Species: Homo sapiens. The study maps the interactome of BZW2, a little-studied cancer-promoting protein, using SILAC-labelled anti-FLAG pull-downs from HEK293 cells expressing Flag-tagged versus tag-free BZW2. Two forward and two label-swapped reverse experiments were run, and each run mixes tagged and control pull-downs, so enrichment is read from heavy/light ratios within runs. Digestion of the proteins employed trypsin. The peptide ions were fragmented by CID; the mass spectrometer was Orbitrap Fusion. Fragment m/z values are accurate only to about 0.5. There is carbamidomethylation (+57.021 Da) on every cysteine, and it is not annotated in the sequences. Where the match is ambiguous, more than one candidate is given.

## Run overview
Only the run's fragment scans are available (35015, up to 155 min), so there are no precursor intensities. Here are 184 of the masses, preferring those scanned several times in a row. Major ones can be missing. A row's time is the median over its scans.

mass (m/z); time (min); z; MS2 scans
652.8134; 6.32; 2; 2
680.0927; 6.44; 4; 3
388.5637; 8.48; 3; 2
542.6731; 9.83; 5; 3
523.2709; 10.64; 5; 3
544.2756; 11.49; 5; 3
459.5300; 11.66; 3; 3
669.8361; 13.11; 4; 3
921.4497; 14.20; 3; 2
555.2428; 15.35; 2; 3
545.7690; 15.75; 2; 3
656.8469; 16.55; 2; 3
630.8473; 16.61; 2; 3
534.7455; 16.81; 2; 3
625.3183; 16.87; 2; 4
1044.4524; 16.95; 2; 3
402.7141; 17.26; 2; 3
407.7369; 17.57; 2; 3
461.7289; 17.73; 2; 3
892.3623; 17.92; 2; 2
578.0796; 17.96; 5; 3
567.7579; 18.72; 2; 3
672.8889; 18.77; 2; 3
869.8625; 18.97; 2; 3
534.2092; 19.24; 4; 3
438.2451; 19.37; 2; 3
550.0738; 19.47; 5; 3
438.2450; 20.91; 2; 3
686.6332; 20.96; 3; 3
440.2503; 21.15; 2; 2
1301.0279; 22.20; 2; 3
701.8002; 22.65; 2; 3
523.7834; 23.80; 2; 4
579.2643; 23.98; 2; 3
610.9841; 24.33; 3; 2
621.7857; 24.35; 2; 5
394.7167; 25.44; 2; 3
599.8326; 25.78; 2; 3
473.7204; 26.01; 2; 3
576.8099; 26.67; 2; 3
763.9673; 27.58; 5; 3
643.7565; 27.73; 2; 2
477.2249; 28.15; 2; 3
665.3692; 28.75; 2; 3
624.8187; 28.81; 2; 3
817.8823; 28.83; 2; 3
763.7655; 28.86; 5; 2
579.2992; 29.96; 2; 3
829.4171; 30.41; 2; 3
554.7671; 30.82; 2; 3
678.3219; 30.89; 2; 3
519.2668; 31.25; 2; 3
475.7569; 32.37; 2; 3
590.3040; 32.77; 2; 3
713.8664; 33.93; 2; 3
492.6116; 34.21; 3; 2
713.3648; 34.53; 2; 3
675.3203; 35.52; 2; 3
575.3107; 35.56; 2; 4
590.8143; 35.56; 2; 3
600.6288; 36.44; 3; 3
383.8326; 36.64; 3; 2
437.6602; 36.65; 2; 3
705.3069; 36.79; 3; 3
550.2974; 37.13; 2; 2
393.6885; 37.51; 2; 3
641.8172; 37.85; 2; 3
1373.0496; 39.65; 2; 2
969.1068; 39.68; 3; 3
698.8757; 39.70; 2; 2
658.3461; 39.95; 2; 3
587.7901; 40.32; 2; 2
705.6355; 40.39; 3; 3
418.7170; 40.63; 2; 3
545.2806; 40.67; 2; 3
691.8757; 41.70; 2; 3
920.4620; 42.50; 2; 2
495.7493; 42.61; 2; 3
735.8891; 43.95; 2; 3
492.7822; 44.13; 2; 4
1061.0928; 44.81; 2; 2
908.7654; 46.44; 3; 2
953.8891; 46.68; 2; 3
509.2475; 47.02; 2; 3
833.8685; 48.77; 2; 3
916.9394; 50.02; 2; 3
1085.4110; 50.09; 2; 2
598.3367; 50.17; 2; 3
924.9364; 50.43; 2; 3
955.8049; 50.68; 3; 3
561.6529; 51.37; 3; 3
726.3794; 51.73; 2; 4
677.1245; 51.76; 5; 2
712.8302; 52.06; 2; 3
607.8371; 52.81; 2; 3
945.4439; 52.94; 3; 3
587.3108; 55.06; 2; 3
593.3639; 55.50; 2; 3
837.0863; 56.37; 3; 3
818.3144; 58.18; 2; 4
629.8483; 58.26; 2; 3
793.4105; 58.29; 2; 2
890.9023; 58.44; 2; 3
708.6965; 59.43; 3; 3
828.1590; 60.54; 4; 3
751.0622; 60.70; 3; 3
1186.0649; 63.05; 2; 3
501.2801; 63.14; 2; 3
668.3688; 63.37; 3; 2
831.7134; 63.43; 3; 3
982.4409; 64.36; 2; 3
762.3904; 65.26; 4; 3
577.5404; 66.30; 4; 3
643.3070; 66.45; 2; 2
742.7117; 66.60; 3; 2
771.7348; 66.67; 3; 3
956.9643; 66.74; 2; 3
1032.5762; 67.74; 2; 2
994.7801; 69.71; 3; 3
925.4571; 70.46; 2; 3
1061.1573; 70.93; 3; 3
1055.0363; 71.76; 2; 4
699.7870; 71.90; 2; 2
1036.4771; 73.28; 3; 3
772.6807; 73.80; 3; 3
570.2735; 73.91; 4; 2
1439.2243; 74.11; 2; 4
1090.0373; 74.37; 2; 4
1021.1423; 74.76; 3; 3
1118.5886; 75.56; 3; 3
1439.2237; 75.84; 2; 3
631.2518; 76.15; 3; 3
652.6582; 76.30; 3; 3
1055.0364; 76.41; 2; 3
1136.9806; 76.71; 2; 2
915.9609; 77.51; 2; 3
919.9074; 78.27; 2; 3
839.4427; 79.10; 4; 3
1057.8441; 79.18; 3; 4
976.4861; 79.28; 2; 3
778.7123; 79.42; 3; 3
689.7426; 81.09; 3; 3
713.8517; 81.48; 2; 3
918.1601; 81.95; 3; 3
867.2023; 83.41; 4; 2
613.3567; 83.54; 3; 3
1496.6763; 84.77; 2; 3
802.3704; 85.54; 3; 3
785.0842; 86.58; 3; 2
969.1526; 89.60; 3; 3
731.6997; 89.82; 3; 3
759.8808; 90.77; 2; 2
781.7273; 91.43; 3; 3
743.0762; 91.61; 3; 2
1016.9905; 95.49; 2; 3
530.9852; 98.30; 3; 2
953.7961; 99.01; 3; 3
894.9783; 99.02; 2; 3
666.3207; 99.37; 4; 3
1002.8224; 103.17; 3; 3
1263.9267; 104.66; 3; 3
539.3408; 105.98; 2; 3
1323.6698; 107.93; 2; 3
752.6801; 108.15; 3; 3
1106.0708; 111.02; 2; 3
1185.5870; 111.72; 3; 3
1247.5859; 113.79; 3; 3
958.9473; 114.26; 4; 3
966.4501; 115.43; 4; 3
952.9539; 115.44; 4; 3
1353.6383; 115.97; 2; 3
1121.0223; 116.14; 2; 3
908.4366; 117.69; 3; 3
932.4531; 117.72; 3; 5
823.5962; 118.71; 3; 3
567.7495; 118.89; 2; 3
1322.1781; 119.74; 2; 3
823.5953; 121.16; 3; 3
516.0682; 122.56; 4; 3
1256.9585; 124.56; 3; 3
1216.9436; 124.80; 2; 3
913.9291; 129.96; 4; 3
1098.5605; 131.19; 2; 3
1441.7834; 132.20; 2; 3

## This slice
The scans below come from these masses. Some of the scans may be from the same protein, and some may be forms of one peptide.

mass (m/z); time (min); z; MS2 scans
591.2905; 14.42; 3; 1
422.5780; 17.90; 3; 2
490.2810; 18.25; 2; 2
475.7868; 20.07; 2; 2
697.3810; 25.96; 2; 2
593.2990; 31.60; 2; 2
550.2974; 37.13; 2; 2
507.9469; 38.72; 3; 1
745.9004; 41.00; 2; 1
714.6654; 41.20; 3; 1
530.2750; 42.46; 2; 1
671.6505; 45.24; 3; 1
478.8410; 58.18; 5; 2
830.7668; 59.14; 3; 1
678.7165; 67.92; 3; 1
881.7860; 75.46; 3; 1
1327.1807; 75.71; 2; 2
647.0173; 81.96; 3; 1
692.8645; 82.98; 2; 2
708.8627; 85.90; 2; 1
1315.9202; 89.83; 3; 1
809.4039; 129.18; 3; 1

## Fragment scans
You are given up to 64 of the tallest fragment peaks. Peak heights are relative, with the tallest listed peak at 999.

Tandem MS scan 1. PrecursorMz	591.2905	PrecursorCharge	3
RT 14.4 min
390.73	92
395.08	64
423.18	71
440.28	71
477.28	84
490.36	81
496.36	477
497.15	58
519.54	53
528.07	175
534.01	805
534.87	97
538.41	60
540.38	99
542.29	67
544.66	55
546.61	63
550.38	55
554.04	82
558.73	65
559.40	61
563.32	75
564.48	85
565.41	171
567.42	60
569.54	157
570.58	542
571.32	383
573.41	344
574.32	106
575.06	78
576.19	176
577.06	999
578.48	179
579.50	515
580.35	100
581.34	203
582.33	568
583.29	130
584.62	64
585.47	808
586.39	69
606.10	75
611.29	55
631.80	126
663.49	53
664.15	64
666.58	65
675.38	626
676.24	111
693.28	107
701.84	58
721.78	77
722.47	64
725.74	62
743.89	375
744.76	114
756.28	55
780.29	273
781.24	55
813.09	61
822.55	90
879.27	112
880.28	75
Candidates:
#1 (+43.01)-ELHSTPNGLSSESSRK | moderate
Labelled peaks: 390.73 y7^2, 423.18 b3, 440.28 b8^2, 477.28 y4, 496.36 y14^3 or b9^2, 534.01 y15^3, 540.38 b10^2, 581.34 y11^2, 585.47 p-H2O^3, 606.10 y5, 611.29 b5, 631.80 y12^2, 675.38 y13^2, 693.28 y6, 743.89 y14^2, 780.29 y7, 781.24 y7 iso1, 879.27 b8, 880.28 b8 iso1

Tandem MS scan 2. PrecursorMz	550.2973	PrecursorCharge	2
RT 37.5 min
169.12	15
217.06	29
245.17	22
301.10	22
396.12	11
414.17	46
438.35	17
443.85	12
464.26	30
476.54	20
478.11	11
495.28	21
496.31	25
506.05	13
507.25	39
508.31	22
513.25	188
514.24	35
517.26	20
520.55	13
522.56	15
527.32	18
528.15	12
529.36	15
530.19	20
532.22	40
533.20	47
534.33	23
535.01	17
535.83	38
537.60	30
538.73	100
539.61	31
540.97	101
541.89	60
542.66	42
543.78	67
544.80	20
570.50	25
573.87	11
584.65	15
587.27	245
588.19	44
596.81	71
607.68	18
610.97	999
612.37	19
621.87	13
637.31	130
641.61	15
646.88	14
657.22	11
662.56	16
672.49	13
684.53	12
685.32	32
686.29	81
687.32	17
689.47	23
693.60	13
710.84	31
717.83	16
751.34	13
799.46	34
Candidates:
#1 GDQLVPFSTK(+8.01) | moderate
Labelled peaks: 301.10 b3, 414.17 b4, 464.26 y8^2, 495.28 b5-H2O, 496.31 b5-NH3, 513.25 b5, 514.24 b5 iso1, 540.97 p-H2O^2, 587.27 y5, 588.19 y5 iso1, 686.29 y6, 687.32 y6 iso1, 799.46 y7

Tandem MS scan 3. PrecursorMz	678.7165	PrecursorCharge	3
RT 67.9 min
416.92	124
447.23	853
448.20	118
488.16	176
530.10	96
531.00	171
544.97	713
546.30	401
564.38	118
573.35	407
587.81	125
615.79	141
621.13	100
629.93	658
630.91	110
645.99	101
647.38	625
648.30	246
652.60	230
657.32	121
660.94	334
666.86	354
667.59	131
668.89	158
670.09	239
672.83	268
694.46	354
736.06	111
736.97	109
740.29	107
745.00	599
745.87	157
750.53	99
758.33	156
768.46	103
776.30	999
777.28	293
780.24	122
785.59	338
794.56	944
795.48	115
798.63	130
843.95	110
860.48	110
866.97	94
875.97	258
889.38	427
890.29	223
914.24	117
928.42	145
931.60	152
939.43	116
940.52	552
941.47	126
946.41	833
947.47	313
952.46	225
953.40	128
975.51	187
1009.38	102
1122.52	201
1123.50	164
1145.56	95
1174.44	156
Candidates:
#1 VLK(+8.01)PLDSVDLGLETVYEK(+8.01) | very high
Labelled peaks: 447.23 y3, 448.20 y3 iso1, 488.16 b9^2, 544.97 b10^2, 546.30 y4, 573.35 b11^2, 587.81 y10^2, 629.93 b12^2, 647.38 y5, 648.30 y5 iso1, 657.32 b6-NH3, 694.46 b13^2, 736.06 b14-H2O^2, 745.00 b14^2, 758.33 y6-H2O, 776.30 y6, 777.28 y6 iso1, 785.59 b15-H2O^2, 794.56 b15^2, 860.48 b8, 866.97 b16-H2O^2, 875.97 b16^2, 889.38 y7, 890.29 y7 iso1, 928.42 y8-H2O, 931.60 b17-H2O^2, 940.52 b17^2, 946.41 y8, 947.47 y8 iso1, 975.51 b9, 1145.56 b11

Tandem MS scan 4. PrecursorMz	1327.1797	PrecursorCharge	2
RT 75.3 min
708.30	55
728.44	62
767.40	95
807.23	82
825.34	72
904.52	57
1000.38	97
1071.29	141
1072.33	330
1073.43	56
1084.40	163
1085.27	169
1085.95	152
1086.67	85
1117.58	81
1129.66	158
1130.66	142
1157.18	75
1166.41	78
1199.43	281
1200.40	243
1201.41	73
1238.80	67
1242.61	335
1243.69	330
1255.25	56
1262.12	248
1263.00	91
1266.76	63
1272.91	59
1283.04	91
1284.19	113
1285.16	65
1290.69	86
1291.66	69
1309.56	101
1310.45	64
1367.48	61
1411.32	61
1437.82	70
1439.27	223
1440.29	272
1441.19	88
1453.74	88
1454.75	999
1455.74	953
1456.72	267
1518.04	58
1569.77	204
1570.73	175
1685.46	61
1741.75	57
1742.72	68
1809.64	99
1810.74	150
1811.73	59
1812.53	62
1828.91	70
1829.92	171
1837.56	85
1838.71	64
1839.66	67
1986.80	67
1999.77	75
Candidates:
#1 VSFSYAGLSGDDPDLGPAHVVTVIAR(+10.01) | high
Labelled peaks: 767.40 y7, 807.23 b8-H2O, 825.34 b8, 904.52 y8, 1084.40 b11, 1129.66 y11, 1130.66 y11 iso1, 1199.43 b12, 1200.40 b12 iso1, 1242.61 y12, 1243.69 y12 iso1, 1437.82 y14-NH3, 1454.75 y14, 1455.74 y14 iso1, 1569.77 y15, 1570.73 y15 iso1, 1741.75 y17, 1742.72 y17 iso1, 1828.91 y18

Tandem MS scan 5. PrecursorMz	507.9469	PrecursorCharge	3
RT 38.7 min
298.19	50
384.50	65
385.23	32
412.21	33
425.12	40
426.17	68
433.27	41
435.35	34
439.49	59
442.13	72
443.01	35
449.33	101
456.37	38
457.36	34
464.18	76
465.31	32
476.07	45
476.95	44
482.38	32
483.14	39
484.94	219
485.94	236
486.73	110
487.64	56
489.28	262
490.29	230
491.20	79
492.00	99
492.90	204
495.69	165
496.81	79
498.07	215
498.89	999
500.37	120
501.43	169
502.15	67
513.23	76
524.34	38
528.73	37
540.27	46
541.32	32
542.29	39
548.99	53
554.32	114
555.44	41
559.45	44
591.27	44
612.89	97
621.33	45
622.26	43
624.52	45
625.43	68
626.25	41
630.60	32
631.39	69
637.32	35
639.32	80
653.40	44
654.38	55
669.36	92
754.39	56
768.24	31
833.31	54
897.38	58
Candidates:
#1 LAVQQVEEAQQLR(+10.01) | very high
Labelled peaks: 298.19 y2, 412.21 b4, 426.17 y3, 449.33 b8^2, 484.94 b9^2, 492.00 y8^2, 540.27 b5, 554.32 y4, 555.44 y4 iso1, 612.89 b11^2, 625.43 y5, 639.32 b6, 669.36 y11^2 or b12^2, 754.39 y6, 897.38 b8

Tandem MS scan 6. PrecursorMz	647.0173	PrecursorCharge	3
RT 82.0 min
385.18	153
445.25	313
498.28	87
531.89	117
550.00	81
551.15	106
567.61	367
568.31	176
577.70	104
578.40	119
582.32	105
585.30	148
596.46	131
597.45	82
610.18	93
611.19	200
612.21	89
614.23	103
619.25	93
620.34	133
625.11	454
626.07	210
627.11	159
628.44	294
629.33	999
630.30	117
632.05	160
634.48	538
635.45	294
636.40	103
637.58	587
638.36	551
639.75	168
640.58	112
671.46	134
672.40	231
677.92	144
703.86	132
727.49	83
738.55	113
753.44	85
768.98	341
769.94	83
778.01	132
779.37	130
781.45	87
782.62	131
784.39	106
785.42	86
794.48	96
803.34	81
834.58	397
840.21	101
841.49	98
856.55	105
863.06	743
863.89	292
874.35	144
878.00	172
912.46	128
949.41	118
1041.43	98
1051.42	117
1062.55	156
Candidates:
#1 IIQEQDAGLDALSSIISR(+10.01) | high
Labelled peaks: 385.18 y3, 498.28 y4, 577.70 b11^2, 585.30 y5, 634.48 b12^2, 672.40 y6, 677.92 b13^2, 768.98 b15-H2O^2, 778.01 b15^2, 834.58 b16^2, 856.55 y8, 878.00 b17^2

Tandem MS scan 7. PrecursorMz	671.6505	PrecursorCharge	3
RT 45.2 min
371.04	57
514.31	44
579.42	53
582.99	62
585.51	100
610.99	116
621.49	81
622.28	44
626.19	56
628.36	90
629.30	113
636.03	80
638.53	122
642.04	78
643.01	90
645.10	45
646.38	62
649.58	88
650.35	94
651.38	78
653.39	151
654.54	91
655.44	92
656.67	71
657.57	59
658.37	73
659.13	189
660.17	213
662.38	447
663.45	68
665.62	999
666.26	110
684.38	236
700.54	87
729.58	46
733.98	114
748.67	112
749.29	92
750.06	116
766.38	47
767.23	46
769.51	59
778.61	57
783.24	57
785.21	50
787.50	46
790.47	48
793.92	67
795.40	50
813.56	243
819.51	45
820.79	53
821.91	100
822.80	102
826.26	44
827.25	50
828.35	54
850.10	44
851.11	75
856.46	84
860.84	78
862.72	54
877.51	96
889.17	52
Candidates:
#1 QMQEEFQEHEAQLLSR(+10.01) | very high
Labelled peaks: 585.51 y14^3 or b9-H2O^2, 610.99 y10^2, 629.30 b5-NH3 or y15^3, 646.38 b5, 659.13 b10^2, 665.62 p-H2O^3, 684.38 y11^2, 749.29 y12^2 or b12-H2O^2, 813.56 y13^2, 877.51 y14^2

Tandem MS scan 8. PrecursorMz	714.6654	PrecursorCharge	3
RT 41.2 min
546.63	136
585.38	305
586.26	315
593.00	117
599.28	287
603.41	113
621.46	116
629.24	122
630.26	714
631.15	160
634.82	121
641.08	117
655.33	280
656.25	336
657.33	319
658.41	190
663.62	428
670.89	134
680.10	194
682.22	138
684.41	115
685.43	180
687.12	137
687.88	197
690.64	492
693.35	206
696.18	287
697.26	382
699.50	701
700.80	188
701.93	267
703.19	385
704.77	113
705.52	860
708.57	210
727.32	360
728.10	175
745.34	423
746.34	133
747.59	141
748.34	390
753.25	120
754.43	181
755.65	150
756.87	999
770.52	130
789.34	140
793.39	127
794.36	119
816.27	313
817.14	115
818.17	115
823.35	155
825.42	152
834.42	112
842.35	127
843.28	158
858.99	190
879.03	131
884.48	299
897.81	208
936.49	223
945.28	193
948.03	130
Candidates:
#1 SELHIENLNM(+15.99)EADPGQYR(+10.01) | high
Labelled peaks: 630.26 y5, 631.15 y5 iso1, 663.62 b11^2, 699.50 b12^2, 745.34 y6, 746.34 y6 iso1, 756.87 b13^2, 816.27 y7, 817.14 y7 iso1, 823.35 b7, 936.49 b8, 945.28 y8

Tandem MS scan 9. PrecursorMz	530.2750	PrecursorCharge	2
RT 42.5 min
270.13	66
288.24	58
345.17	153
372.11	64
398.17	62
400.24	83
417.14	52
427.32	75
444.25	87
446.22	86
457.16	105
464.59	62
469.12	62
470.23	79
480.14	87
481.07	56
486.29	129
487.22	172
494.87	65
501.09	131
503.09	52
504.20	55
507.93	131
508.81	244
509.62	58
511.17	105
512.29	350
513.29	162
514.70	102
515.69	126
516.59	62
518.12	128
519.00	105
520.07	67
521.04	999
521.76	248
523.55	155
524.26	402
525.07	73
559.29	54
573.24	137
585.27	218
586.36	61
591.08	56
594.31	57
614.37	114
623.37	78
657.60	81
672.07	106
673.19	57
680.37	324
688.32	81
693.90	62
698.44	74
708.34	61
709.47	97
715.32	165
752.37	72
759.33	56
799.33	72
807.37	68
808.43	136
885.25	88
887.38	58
Candidates:
#1 (+43.01)-EQAELTGLR | high
Labelled peaks: 270.13 y2-H2O, 288.24 y2, 345.17 y3, 372.11 b3, 444.25 y8^2, 446.22 y4, 501.09 b4, 521.04 p-H2O^2, 559.29 y5, 614.37 b5, 688.32 y6, 715.32 b6, 759.33 y7, 885.25 b8, 887.38 y8

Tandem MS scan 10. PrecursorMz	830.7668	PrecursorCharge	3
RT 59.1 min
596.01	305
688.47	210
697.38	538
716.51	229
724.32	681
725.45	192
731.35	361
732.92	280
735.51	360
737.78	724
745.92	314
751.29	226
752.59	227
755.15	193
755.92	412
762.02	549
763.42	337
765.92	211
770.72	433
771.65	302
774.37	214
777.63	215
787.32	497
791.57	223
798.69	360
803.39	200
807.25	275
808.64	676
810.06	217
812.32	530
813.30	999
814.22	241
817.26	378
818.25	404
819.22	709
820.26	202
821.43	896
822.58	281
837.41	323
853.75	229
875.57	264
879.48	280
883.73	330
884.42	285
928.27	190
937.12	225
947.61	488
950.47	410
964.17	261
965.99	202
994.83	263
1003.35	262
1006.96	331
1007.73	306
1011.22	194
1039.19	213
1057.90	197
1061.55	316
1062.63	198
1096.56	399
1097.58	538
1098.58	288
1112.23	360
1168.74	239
Candidates:
#1 WEDR(+10.01)GPSGQGQGQFLIQQVTLK(+8.01) | high
Labelled peaks: 697.38 b13^2, 724.32 y6, 725.45 y6 iso1, 751.29 b6, 770.72 b14^2, 798.69 y14^2, 837.41 y7, 883.73 b16^2, 947.61 y18^2, 950.47 y8, 1061.55 b19^2, 1097.58 y9, 1098.58 y9 iso1, 1112.23 b20^2, 1168.74 b21^2

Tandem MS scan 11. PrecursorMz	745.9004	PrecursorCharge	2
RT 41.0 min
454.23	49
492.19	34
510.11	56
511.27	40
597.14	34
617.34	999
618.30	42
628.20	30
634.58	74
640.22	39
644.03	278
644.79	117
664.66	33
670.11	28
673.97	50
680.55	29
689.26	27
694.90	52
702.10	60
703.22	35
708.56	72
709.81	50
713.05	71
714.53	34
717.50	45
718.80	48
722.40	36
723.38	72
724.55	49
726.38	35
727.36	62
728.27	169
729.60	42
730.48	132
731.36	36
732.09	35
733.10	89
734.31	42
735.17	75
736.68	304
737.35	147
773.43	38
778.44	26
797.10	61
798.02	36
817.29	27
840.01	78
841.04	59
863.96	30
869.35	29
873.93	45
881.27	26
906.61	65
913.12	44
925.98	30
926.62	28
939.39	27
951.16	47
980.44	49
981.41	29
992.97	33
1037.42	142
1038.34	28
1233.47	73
Candidates:
#1 SGLPVGPENGVELSK(+8.01) | very high
Labelled peaks: 454.23 b5, 617.34 y12^2, 640.22 y6, 736.68 p-H2O^2, 980.44 y9, 981.41 y9 iso1, 1037.42 y10, 1038.34 y10 iso1, 1233.47 y12

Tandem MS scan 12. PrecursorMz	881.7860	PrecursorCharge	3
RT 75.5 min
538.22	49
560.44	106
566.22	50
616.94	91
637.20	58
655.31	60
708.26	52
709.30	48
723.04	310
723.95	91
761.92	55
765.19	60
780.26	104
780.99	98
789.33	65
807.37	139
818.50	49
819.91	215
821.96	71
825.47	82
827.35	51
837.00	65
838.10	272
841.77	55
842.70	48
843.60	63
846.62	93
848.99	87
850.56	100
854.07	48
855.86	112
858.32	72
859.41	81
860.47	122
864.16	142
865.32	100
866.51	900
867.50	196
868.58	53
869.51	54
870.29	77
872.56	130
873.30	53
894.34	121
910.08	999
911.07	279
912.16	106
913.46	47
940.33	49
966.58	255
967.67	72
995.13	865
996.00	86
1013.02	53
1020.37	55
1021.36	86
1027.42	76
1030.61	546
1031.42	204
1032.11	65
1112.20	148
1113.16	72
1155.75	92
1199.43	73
Candidates:
#1 VSFSYAGLSGDDPDLGPAHVVTVIAR | very high
Labelled peaks: 560.44 y11^2, 566.22 b5-H2O, 616.94 y12^2, 637.20 b6-H2O, 655.31 b6, 723.04 y14^2, 807.37 b8-H2O, 819.91 y24^3, 825.47 b8, 838.10 y16^2, 848.99 y25^3, 866.51 y17^2, 894.34 b9-H2O or y8, 910.08 y18^2, 966.58 y19^2, 995.13 y20^2, 1030.61 y21^2, 1112.20 y22^2, 1155.75 y23^2, 1199.43 b12

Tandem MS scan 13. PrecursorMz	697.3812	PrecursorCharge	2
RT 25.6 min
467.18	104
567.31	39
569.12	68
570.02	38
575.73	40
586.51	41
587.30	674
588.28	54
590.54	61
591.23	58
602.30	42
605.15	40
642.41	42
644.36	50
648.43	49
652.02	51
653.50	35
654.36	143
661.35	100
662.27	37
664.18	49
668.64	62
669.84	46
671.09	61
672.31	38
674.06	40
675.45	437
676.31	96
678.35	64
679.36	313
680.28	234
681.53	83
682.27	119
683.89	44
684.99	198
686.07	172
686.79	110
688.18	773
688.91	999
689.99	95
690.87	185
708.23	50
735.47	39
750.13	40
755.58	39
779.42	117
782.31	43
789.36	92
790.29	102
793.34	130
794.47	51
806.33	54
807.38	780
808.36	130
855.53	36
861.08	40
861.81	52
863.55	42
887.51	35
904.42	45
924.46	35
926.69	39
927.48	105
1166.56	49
Candidates:
#1 QR(+10.01)GDQLVPFSTK(+8.01) | low
Labelled peaks: 467.18 b4, 567.31 a5, 587.30 y5, 588.28 y5 iso1, 688.18 p-H2O^2, 708.23 b6, 779.42 a7, 789.36 b7-H2O, 790.29 b7-NH3, 807.38 b7, 808.36 b7 iso1, 887.51 b8-NH3, 904.42 b8, 927.48 y8

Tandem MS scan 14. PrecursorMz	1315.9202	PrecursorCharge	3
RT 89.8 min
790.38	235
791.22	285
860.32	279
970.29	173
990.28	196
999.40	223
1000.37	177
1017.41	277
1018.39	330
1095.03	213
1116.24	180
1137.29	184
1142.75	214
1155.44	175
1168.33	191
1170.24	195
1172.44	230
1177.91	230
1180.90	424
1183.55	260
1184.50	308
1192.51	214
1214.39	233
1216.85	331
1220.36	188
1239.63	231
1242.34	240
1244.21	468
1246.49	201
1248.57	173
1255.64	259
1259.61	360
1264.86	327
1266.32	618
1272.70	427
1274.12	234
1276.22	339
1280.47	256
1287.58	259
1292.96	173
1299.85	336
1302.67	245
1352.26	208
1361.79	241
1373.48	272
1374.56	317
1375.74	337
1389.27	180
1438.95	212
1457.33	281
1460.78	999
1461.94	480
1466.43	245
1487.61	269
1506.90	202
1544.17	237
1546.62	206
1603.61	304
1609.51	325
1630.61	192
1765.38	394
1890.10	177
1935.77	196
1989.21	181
Candidates:
#1 (+43.01)-STEEQLEEQQQQEEEVEEVEVEQVQVEADAQEK | very low
Labelled peaks: 790.38 y7, 860.32 b7, 999.40 y9-H2O, 1017.41 y9, 1373.48 b11 or y12, 1544.17 y26^2, 1630.61 b13

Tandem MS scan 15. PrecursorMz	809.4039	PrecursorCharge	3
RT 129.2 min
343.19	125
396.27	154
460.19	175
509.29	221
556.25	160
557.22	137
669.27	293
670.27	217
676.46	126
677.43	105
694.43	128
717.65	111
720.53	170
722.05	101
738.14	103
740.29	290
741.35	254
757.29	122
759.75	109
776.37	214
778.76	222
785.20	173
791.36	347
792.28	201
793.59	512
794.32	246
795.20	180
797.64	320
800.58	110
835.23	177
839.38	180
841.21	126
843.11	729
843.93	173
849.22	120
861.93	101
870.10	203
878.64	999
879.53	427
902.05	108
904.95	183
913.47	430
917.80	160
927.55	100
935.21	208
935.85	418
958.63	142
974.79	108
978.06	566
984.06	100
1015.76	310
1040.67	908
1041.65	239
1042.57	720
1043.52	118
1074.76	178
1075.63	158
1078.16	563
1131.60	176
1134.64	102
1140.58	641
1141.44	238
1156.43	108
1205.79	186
Candidates:
#1 (+43.01)-DLAEEGVLEEAEFYNITSLIK | very low
Labelled peaks: 343.19 b3, 460.19 y4, 757.29 b7, 778.76 y13^2, 913.47 y16^2, 978.06 y17^2, 984.06 b17^2, 1042.57 y18^2, 1078.16 y19^2, 1134.64 y20^2, 1140.58 b20^2

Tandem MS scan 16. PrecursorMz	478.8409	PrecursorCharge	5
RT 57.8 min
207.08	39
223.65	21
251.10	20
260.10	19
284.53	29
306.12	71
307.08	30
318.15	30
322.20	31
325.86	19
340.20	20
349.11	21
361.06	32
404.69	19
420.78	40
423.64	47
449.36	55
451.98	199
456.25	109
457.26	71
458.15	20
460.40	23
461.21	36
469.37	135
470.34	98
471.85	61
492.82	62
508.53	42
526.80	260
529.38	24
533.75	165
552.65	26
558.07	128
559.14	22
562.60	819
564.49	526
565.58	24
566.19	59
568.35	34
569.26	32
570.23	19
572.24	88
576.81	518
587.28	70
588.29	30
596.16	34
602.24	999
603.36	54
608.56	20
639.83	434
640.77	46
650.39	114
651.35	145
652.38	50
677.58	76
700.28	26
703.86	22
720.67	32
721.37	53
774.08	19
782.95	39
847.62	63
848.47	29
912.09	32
Candidates:
#1 SGDTLLLLHHGDFSAEEVFHR(+10.01) | very high
Labelled peaks: 260.10 b3, 322.20 y2, 361.06 b4, 456.25 b5-H2O, 469.37 y3, 526.80 y13^3, 564.49 y14^3, 568.35 y4, 587.28 b6, 588.29 b6 iso1, 602.24 y15^3, 639.83 y16^3, 700.28 b7, 703.86 b13^2, 782.95 b15^2, 912.09 b17^2

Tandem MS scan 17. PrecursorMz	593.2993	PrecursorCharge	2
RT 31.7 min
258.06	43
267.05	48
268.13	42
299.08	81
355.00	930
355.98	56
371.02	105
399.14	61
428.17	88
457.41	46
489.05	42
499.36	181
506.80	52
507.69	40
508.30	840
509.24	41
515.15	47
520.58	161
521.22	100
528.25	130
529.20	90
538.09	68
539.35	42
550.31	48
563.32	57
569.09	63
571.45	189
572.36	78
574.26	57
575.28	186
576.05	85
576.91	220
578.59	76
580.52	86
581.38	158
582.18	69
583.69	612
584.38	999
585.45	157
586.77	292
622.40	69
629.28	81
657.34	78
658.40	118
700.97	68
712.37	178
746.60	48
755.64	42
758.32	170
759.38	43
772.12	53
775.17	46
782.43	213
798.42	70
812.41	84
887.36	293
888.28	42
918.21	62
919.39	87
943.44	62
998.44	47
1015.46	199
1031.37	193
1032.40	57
Candidates:
#1 GIQETEEMLK(+8.01) | very high
Labelled peaks: 268.13 y2, 299.08 b3, 399.14 y3, 428.17 b4, 499.36 y8-H2O^2, 508.30 y8^2, 528.25 y4, 584.38 p-H2O^2, 657.34 y5, 658.40 b6, 758.32 y6, 887.36 y7, 888.28 y7 iso1, 918.21 b8, 998.44 y8-NH3, 1015.46 y8, 1031.37 b9, 1032.40 b9 iso1

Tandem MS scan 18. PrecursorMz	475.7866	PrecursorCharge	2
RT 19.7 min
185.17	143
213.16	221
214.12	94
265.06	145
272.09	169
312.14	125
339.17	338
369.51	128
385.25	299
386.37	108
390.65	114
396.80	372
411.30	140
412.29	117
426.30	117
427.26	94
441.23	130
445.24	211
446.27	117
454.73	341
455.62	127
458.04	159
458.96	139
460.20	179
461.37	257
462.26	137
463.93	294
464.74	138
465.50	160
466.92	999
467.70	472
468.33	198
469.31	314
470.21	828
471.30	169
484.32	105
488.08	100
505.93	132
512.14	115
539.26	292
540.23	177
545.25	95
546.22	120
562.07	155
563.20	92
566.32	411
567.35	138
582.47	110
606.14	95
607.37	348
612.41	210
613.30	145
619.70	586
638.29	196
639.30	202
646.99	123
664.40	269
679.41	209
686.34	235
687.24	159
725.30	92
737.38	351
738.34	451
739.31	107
Candidates:
#1 SALIVQGPR(+10.01) | very high
Labelled peaks: 185.17 y1, 272.09 b3, 339.17 y3, 385.25 b4, 386.37 b4 iso1, 396.80 y7^2, 466.92 p-H2O^2, 484.32 b5, 566.32 y5, 567.35 y5 iso1, 612.41 b6, 679.41 y6

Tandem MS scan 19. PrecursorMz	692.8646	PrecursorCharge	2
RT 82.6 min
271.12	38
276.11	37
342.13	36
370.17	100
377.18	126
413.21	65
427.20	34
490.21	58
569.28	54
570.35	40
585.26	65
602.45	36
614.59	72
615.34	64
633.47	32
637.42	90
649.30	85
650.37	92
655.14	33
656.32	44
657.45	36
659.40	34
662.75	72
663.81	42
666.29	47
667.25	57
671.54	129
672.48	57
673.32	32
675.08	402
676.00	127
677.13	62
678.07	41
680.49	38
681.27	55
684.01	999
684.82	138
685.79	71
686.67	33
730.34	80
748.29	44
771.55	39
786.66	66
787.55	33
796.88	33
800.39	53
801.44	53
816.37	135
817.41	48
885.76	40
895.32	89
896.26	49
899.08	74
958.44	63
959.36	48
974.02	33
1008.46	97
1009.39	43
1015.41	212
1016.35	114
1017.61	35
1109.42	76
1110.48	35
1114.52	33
Candidates:
#1 (+43.01)-LNVGGTYFLTTR | high
Labelled peaks: 271.12 b2, 276.11 y2, 342.13 a3, 370.17 b3, 377.18 y3, 427.20 b4, 490.21 y4, 585.26 b6, 637.42 y5, 684.01 p-H2O^2, 730.34 b7-H2O, 748.29 b7, 800.39 y6, 895.32 b8, 896.26 b8 iso1, 958.44 y8, 959.36 y8 iso1, 1008.46 b9, 1009.39 b9 iso1, 1015.41 y9, 1016.35 y9 iso1, 1114.52 y10

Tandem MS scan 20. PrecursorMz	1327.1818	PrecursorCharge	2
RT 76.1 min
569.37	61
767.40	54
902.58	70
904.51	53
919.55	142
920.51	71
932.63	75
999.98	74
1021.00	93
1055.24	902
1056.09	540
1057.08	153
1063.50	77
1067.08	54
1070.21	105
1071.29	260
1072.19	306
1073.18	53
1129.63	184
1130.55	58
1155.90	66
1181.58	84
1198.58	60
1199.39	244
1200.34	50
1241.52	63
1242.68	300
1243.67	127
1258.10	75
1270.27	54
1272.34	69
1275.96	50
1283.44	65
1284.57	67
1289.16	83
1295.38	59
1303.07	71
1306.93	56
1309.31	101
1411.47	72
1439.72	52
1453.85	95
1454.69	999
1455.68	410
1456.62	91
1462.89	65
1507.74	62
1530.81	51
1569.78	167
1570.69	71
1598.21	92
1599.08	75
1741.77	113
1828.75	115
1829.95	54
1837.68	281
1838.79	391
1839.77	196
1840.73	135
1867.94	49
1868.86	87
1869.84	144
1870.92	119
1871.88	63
Same precursor as scan 4. The peaks in common include scan 4's y7, y8, y11, y12, y14, y15, y17 and y18.
Candidates:
#1 VSFSYAGLSGDDPDLGPAHVVTVIAR(+10.01) | high
Labelled peaks: 569.37 y5, 767.40 y7, 904.51 y8, 999.98 y20^2, 1129.63 y11, 1130.55 y11 iso1, 1199.39 b12, 1200.34 b12 iso1, 1242.68 y12, 1243.67 y12 iso1, 1411.47 b14, 1454.69 y14, 1455.68 y14 iso1, 1569.78 y15, 1570.69 y15 iso1, 1741.77 y17, 1828.75 y18, 1829.95 y18 iso1, 1868.86 b19-H2O

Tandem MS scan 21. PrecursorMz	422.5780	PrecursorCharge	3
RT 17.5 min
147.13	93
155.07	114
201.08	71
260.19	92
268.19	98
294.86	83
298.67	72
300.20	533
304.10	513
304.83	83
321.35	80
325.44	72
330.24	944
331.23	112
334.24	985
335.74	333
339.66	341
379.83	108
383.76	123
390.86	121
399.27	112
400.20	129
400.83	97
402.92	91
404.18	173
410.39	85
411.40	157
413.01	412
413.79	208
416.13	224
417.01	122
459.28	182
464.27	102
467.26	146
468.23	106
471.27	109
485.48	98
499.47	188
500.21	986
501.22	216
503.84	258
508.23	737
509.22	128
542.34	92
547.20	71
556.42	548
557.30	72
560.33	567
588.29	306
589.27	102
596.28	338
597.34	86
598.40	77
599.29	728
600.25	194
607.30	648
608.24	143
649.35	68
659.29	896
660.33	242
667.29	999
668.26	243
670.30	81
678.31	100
Candidates:
#1 DTSPVVASLLQK(+8.01) | very high
Labelled peaks: 155.07 y1, 201.08 b4^2, 298.67 y5^2, 300.20 b6^2, 304.10 b3, 325.44 y6-H2O^2, 334.24 y6^2, 335.74 b7^2, 383.76 y7^2, 500.21 b5, 501.22 b5 iso1, 547.20 b11-H2O^2, 556.42 b11^2, 596.28 y5, 597.34 y5 iso1, 599.29 b6, 600.25 b6 iso1, 649.35 y6-H2O, 667.29 y6, 668.26 y6 iso1, 670.30 b7

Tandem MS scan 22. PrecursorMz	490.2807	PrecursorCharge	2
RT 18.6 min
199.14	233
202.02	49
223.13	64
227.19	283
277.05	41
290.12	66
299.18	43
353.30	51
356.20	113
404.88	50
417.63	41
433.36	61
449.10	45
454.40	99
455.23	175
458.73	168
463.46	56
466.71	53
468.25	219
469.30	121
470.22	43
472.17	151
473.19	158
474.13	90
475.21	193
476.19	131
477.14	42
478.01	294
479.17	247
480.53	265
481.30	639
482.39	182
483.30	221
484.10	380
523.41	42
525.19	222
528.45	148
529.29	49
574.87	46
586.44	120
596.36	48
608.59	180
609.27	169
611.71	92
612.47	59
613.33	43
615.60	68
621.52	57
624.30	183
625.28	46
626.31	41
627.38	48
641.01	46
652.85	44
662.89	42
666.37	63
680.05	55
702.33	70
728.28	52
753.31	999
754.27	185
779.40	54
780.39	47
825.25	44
Candidates:
#1 IIEVGDTPK(+8.01) | very high
Labelled peaks: 199.14 a2, 227.19 b2, 353.30 y3, 356.20 b3, 455.23 b4, 468.25 y4, 481.30 p-H2O^2, 525.19 y5, 609.27 b6-H2O, 624.30 y6, 625.28 y6 iso1, 627.38 b6, 728.28 b7, 753.31 y7, 754.27 y7 iso1

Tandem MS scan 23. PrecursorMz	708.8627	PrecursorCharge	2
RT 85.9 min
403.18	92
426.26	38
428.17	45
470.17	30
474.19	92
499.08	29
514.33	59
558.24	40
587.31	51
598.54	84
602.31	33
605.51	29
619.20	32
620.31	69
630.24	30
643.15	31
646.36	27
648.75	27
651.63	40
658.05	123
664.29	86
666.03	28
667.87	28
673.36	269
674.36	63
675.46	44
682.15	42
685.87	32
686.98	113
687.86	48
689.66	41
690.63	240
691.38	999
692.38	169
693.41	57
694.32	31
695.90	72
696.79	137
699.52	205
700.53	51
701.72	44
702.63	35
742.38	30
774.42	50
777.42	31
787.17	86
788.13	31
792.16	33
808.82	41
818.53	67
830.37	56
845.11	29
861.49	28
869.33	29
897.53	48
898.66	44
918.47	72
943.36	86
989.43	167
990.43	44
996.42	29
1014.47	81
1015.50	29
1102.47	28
Candidates:
#1 DAAGIAMEAIAFAR(+10.01) | very high
Labelled peaks: 403.18 y3, 428.17 b5, 474.19 y4, 587.31 y5, 630.24 b7, 830.37 b9, 918.47 y8, 943.36 b10, 989.43 y9, 990.43 y9 iso1, 996.42 b11-H2O, 1014.47 b11, 1015.50 b11 iso1, 1102.47 y10

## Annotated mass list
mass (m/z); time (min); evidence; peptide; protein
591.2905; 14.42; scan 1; (+43.01)-ELHSTPNGLSSESSRK (uncertain); KCTD17, if the peptide is right
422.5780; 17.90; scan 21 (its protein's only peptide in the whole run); DTSPVVASLLQK(+8.01); ARRDC1 (rests on one peptide)
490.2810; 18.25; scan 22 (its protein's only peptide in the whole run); IIEVGDTPK(+8.01); SEC61A2 (or a close relative) (rests on one peptide)
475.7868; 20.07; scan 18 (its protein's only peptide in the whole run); SALIVQGPR(+10.01); PACC1 (rests on one peptide)
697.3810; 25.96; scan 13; QR(+10.01)GDQLVPFSTK(+8.01) (uncertain); TMEM43, if the peptide is right
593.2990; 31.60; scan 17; GIQETEEMLK(+8.01); MUL1
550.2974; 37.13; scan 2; GDQLVPFSTK(+8.01) (uncertain); TMEM43, if the peptide is right
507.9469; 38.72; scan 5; LAVQQVEEAQQLR(+10.01); GOLIM4
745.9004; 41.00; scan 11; SGLPVGPENGVELSK(+8.01); SRPRA
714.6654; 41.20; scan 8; SELHIENLNM(+15.99)EADPGQYR(+10.01); BSG
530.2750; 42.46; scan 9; (+43.01)-EQAELTGLR; PGAM5
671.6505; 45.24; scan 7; QMQEEFQEHEAQLLSR(+10.01); MUL1
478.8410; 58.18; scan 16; SGDTLLLLHHGDFSAEEVFHR(+10.01); TMEM43
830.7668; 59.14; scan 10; WEDR(+10.01)GPSGQGQGQFLIQQVTLK(+8.01); MOGS
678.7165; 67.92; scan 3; VLK(+8.01)PLDSVDLGLETVYEK(+8.01); MUL1
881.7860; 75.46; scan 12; VSFSYAGLSGDDPDLGPAHVVTVIAR; TMEM43
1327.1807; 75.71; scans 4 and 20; VSFSYAGLSGDDPDLGPAHVVTVIAR(+10.01); TMEM43
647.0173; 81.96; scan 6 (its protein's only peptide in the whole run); IIQEQDAGLDALSSIISR(+10.01); STX8 (rests on one peptide)
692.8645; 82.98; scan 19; (+43.01)-LNVGGTYFLTTR; KCTD5
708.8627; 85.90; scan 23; DAAGIAMEAIAFAR(+10.01); SRPRA
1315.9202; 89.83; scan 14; (+43.01)-STEEQLEEQQQQEEEVEEVEVEQVQVEADAQEK (only a guess); KCTD17, if the peptide is right
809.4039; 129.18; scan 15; (+43.01)-DLAEEGVLEEAEFYNITSLIK (only a guess); KCTD5, if the peptide is right

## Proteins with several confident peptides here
- Scans 3, 7 and 17: 3 peptides of Mitochondrial ubiquitin ligase activator of NFKB 1 (MUL1, Q969V5). These scans cover residues 141-158, 181-190 and 274-289 of its 352 residues.
- Scans 4, 12, 16 and 20: 2 peptides of Transmembrane protein 43 (TMEM43, Q9BTV4). These scans cover residues 241-266 and 279-299 of its 400 residues. Scans 2 and 13 may belong here too.
- Scans 11 and 23: 2 peptides of Signal recognition particle receptor subunit alpha (SRPRA, P08240). These scans cover residues 192-206 and 497-510 of its 638 residues.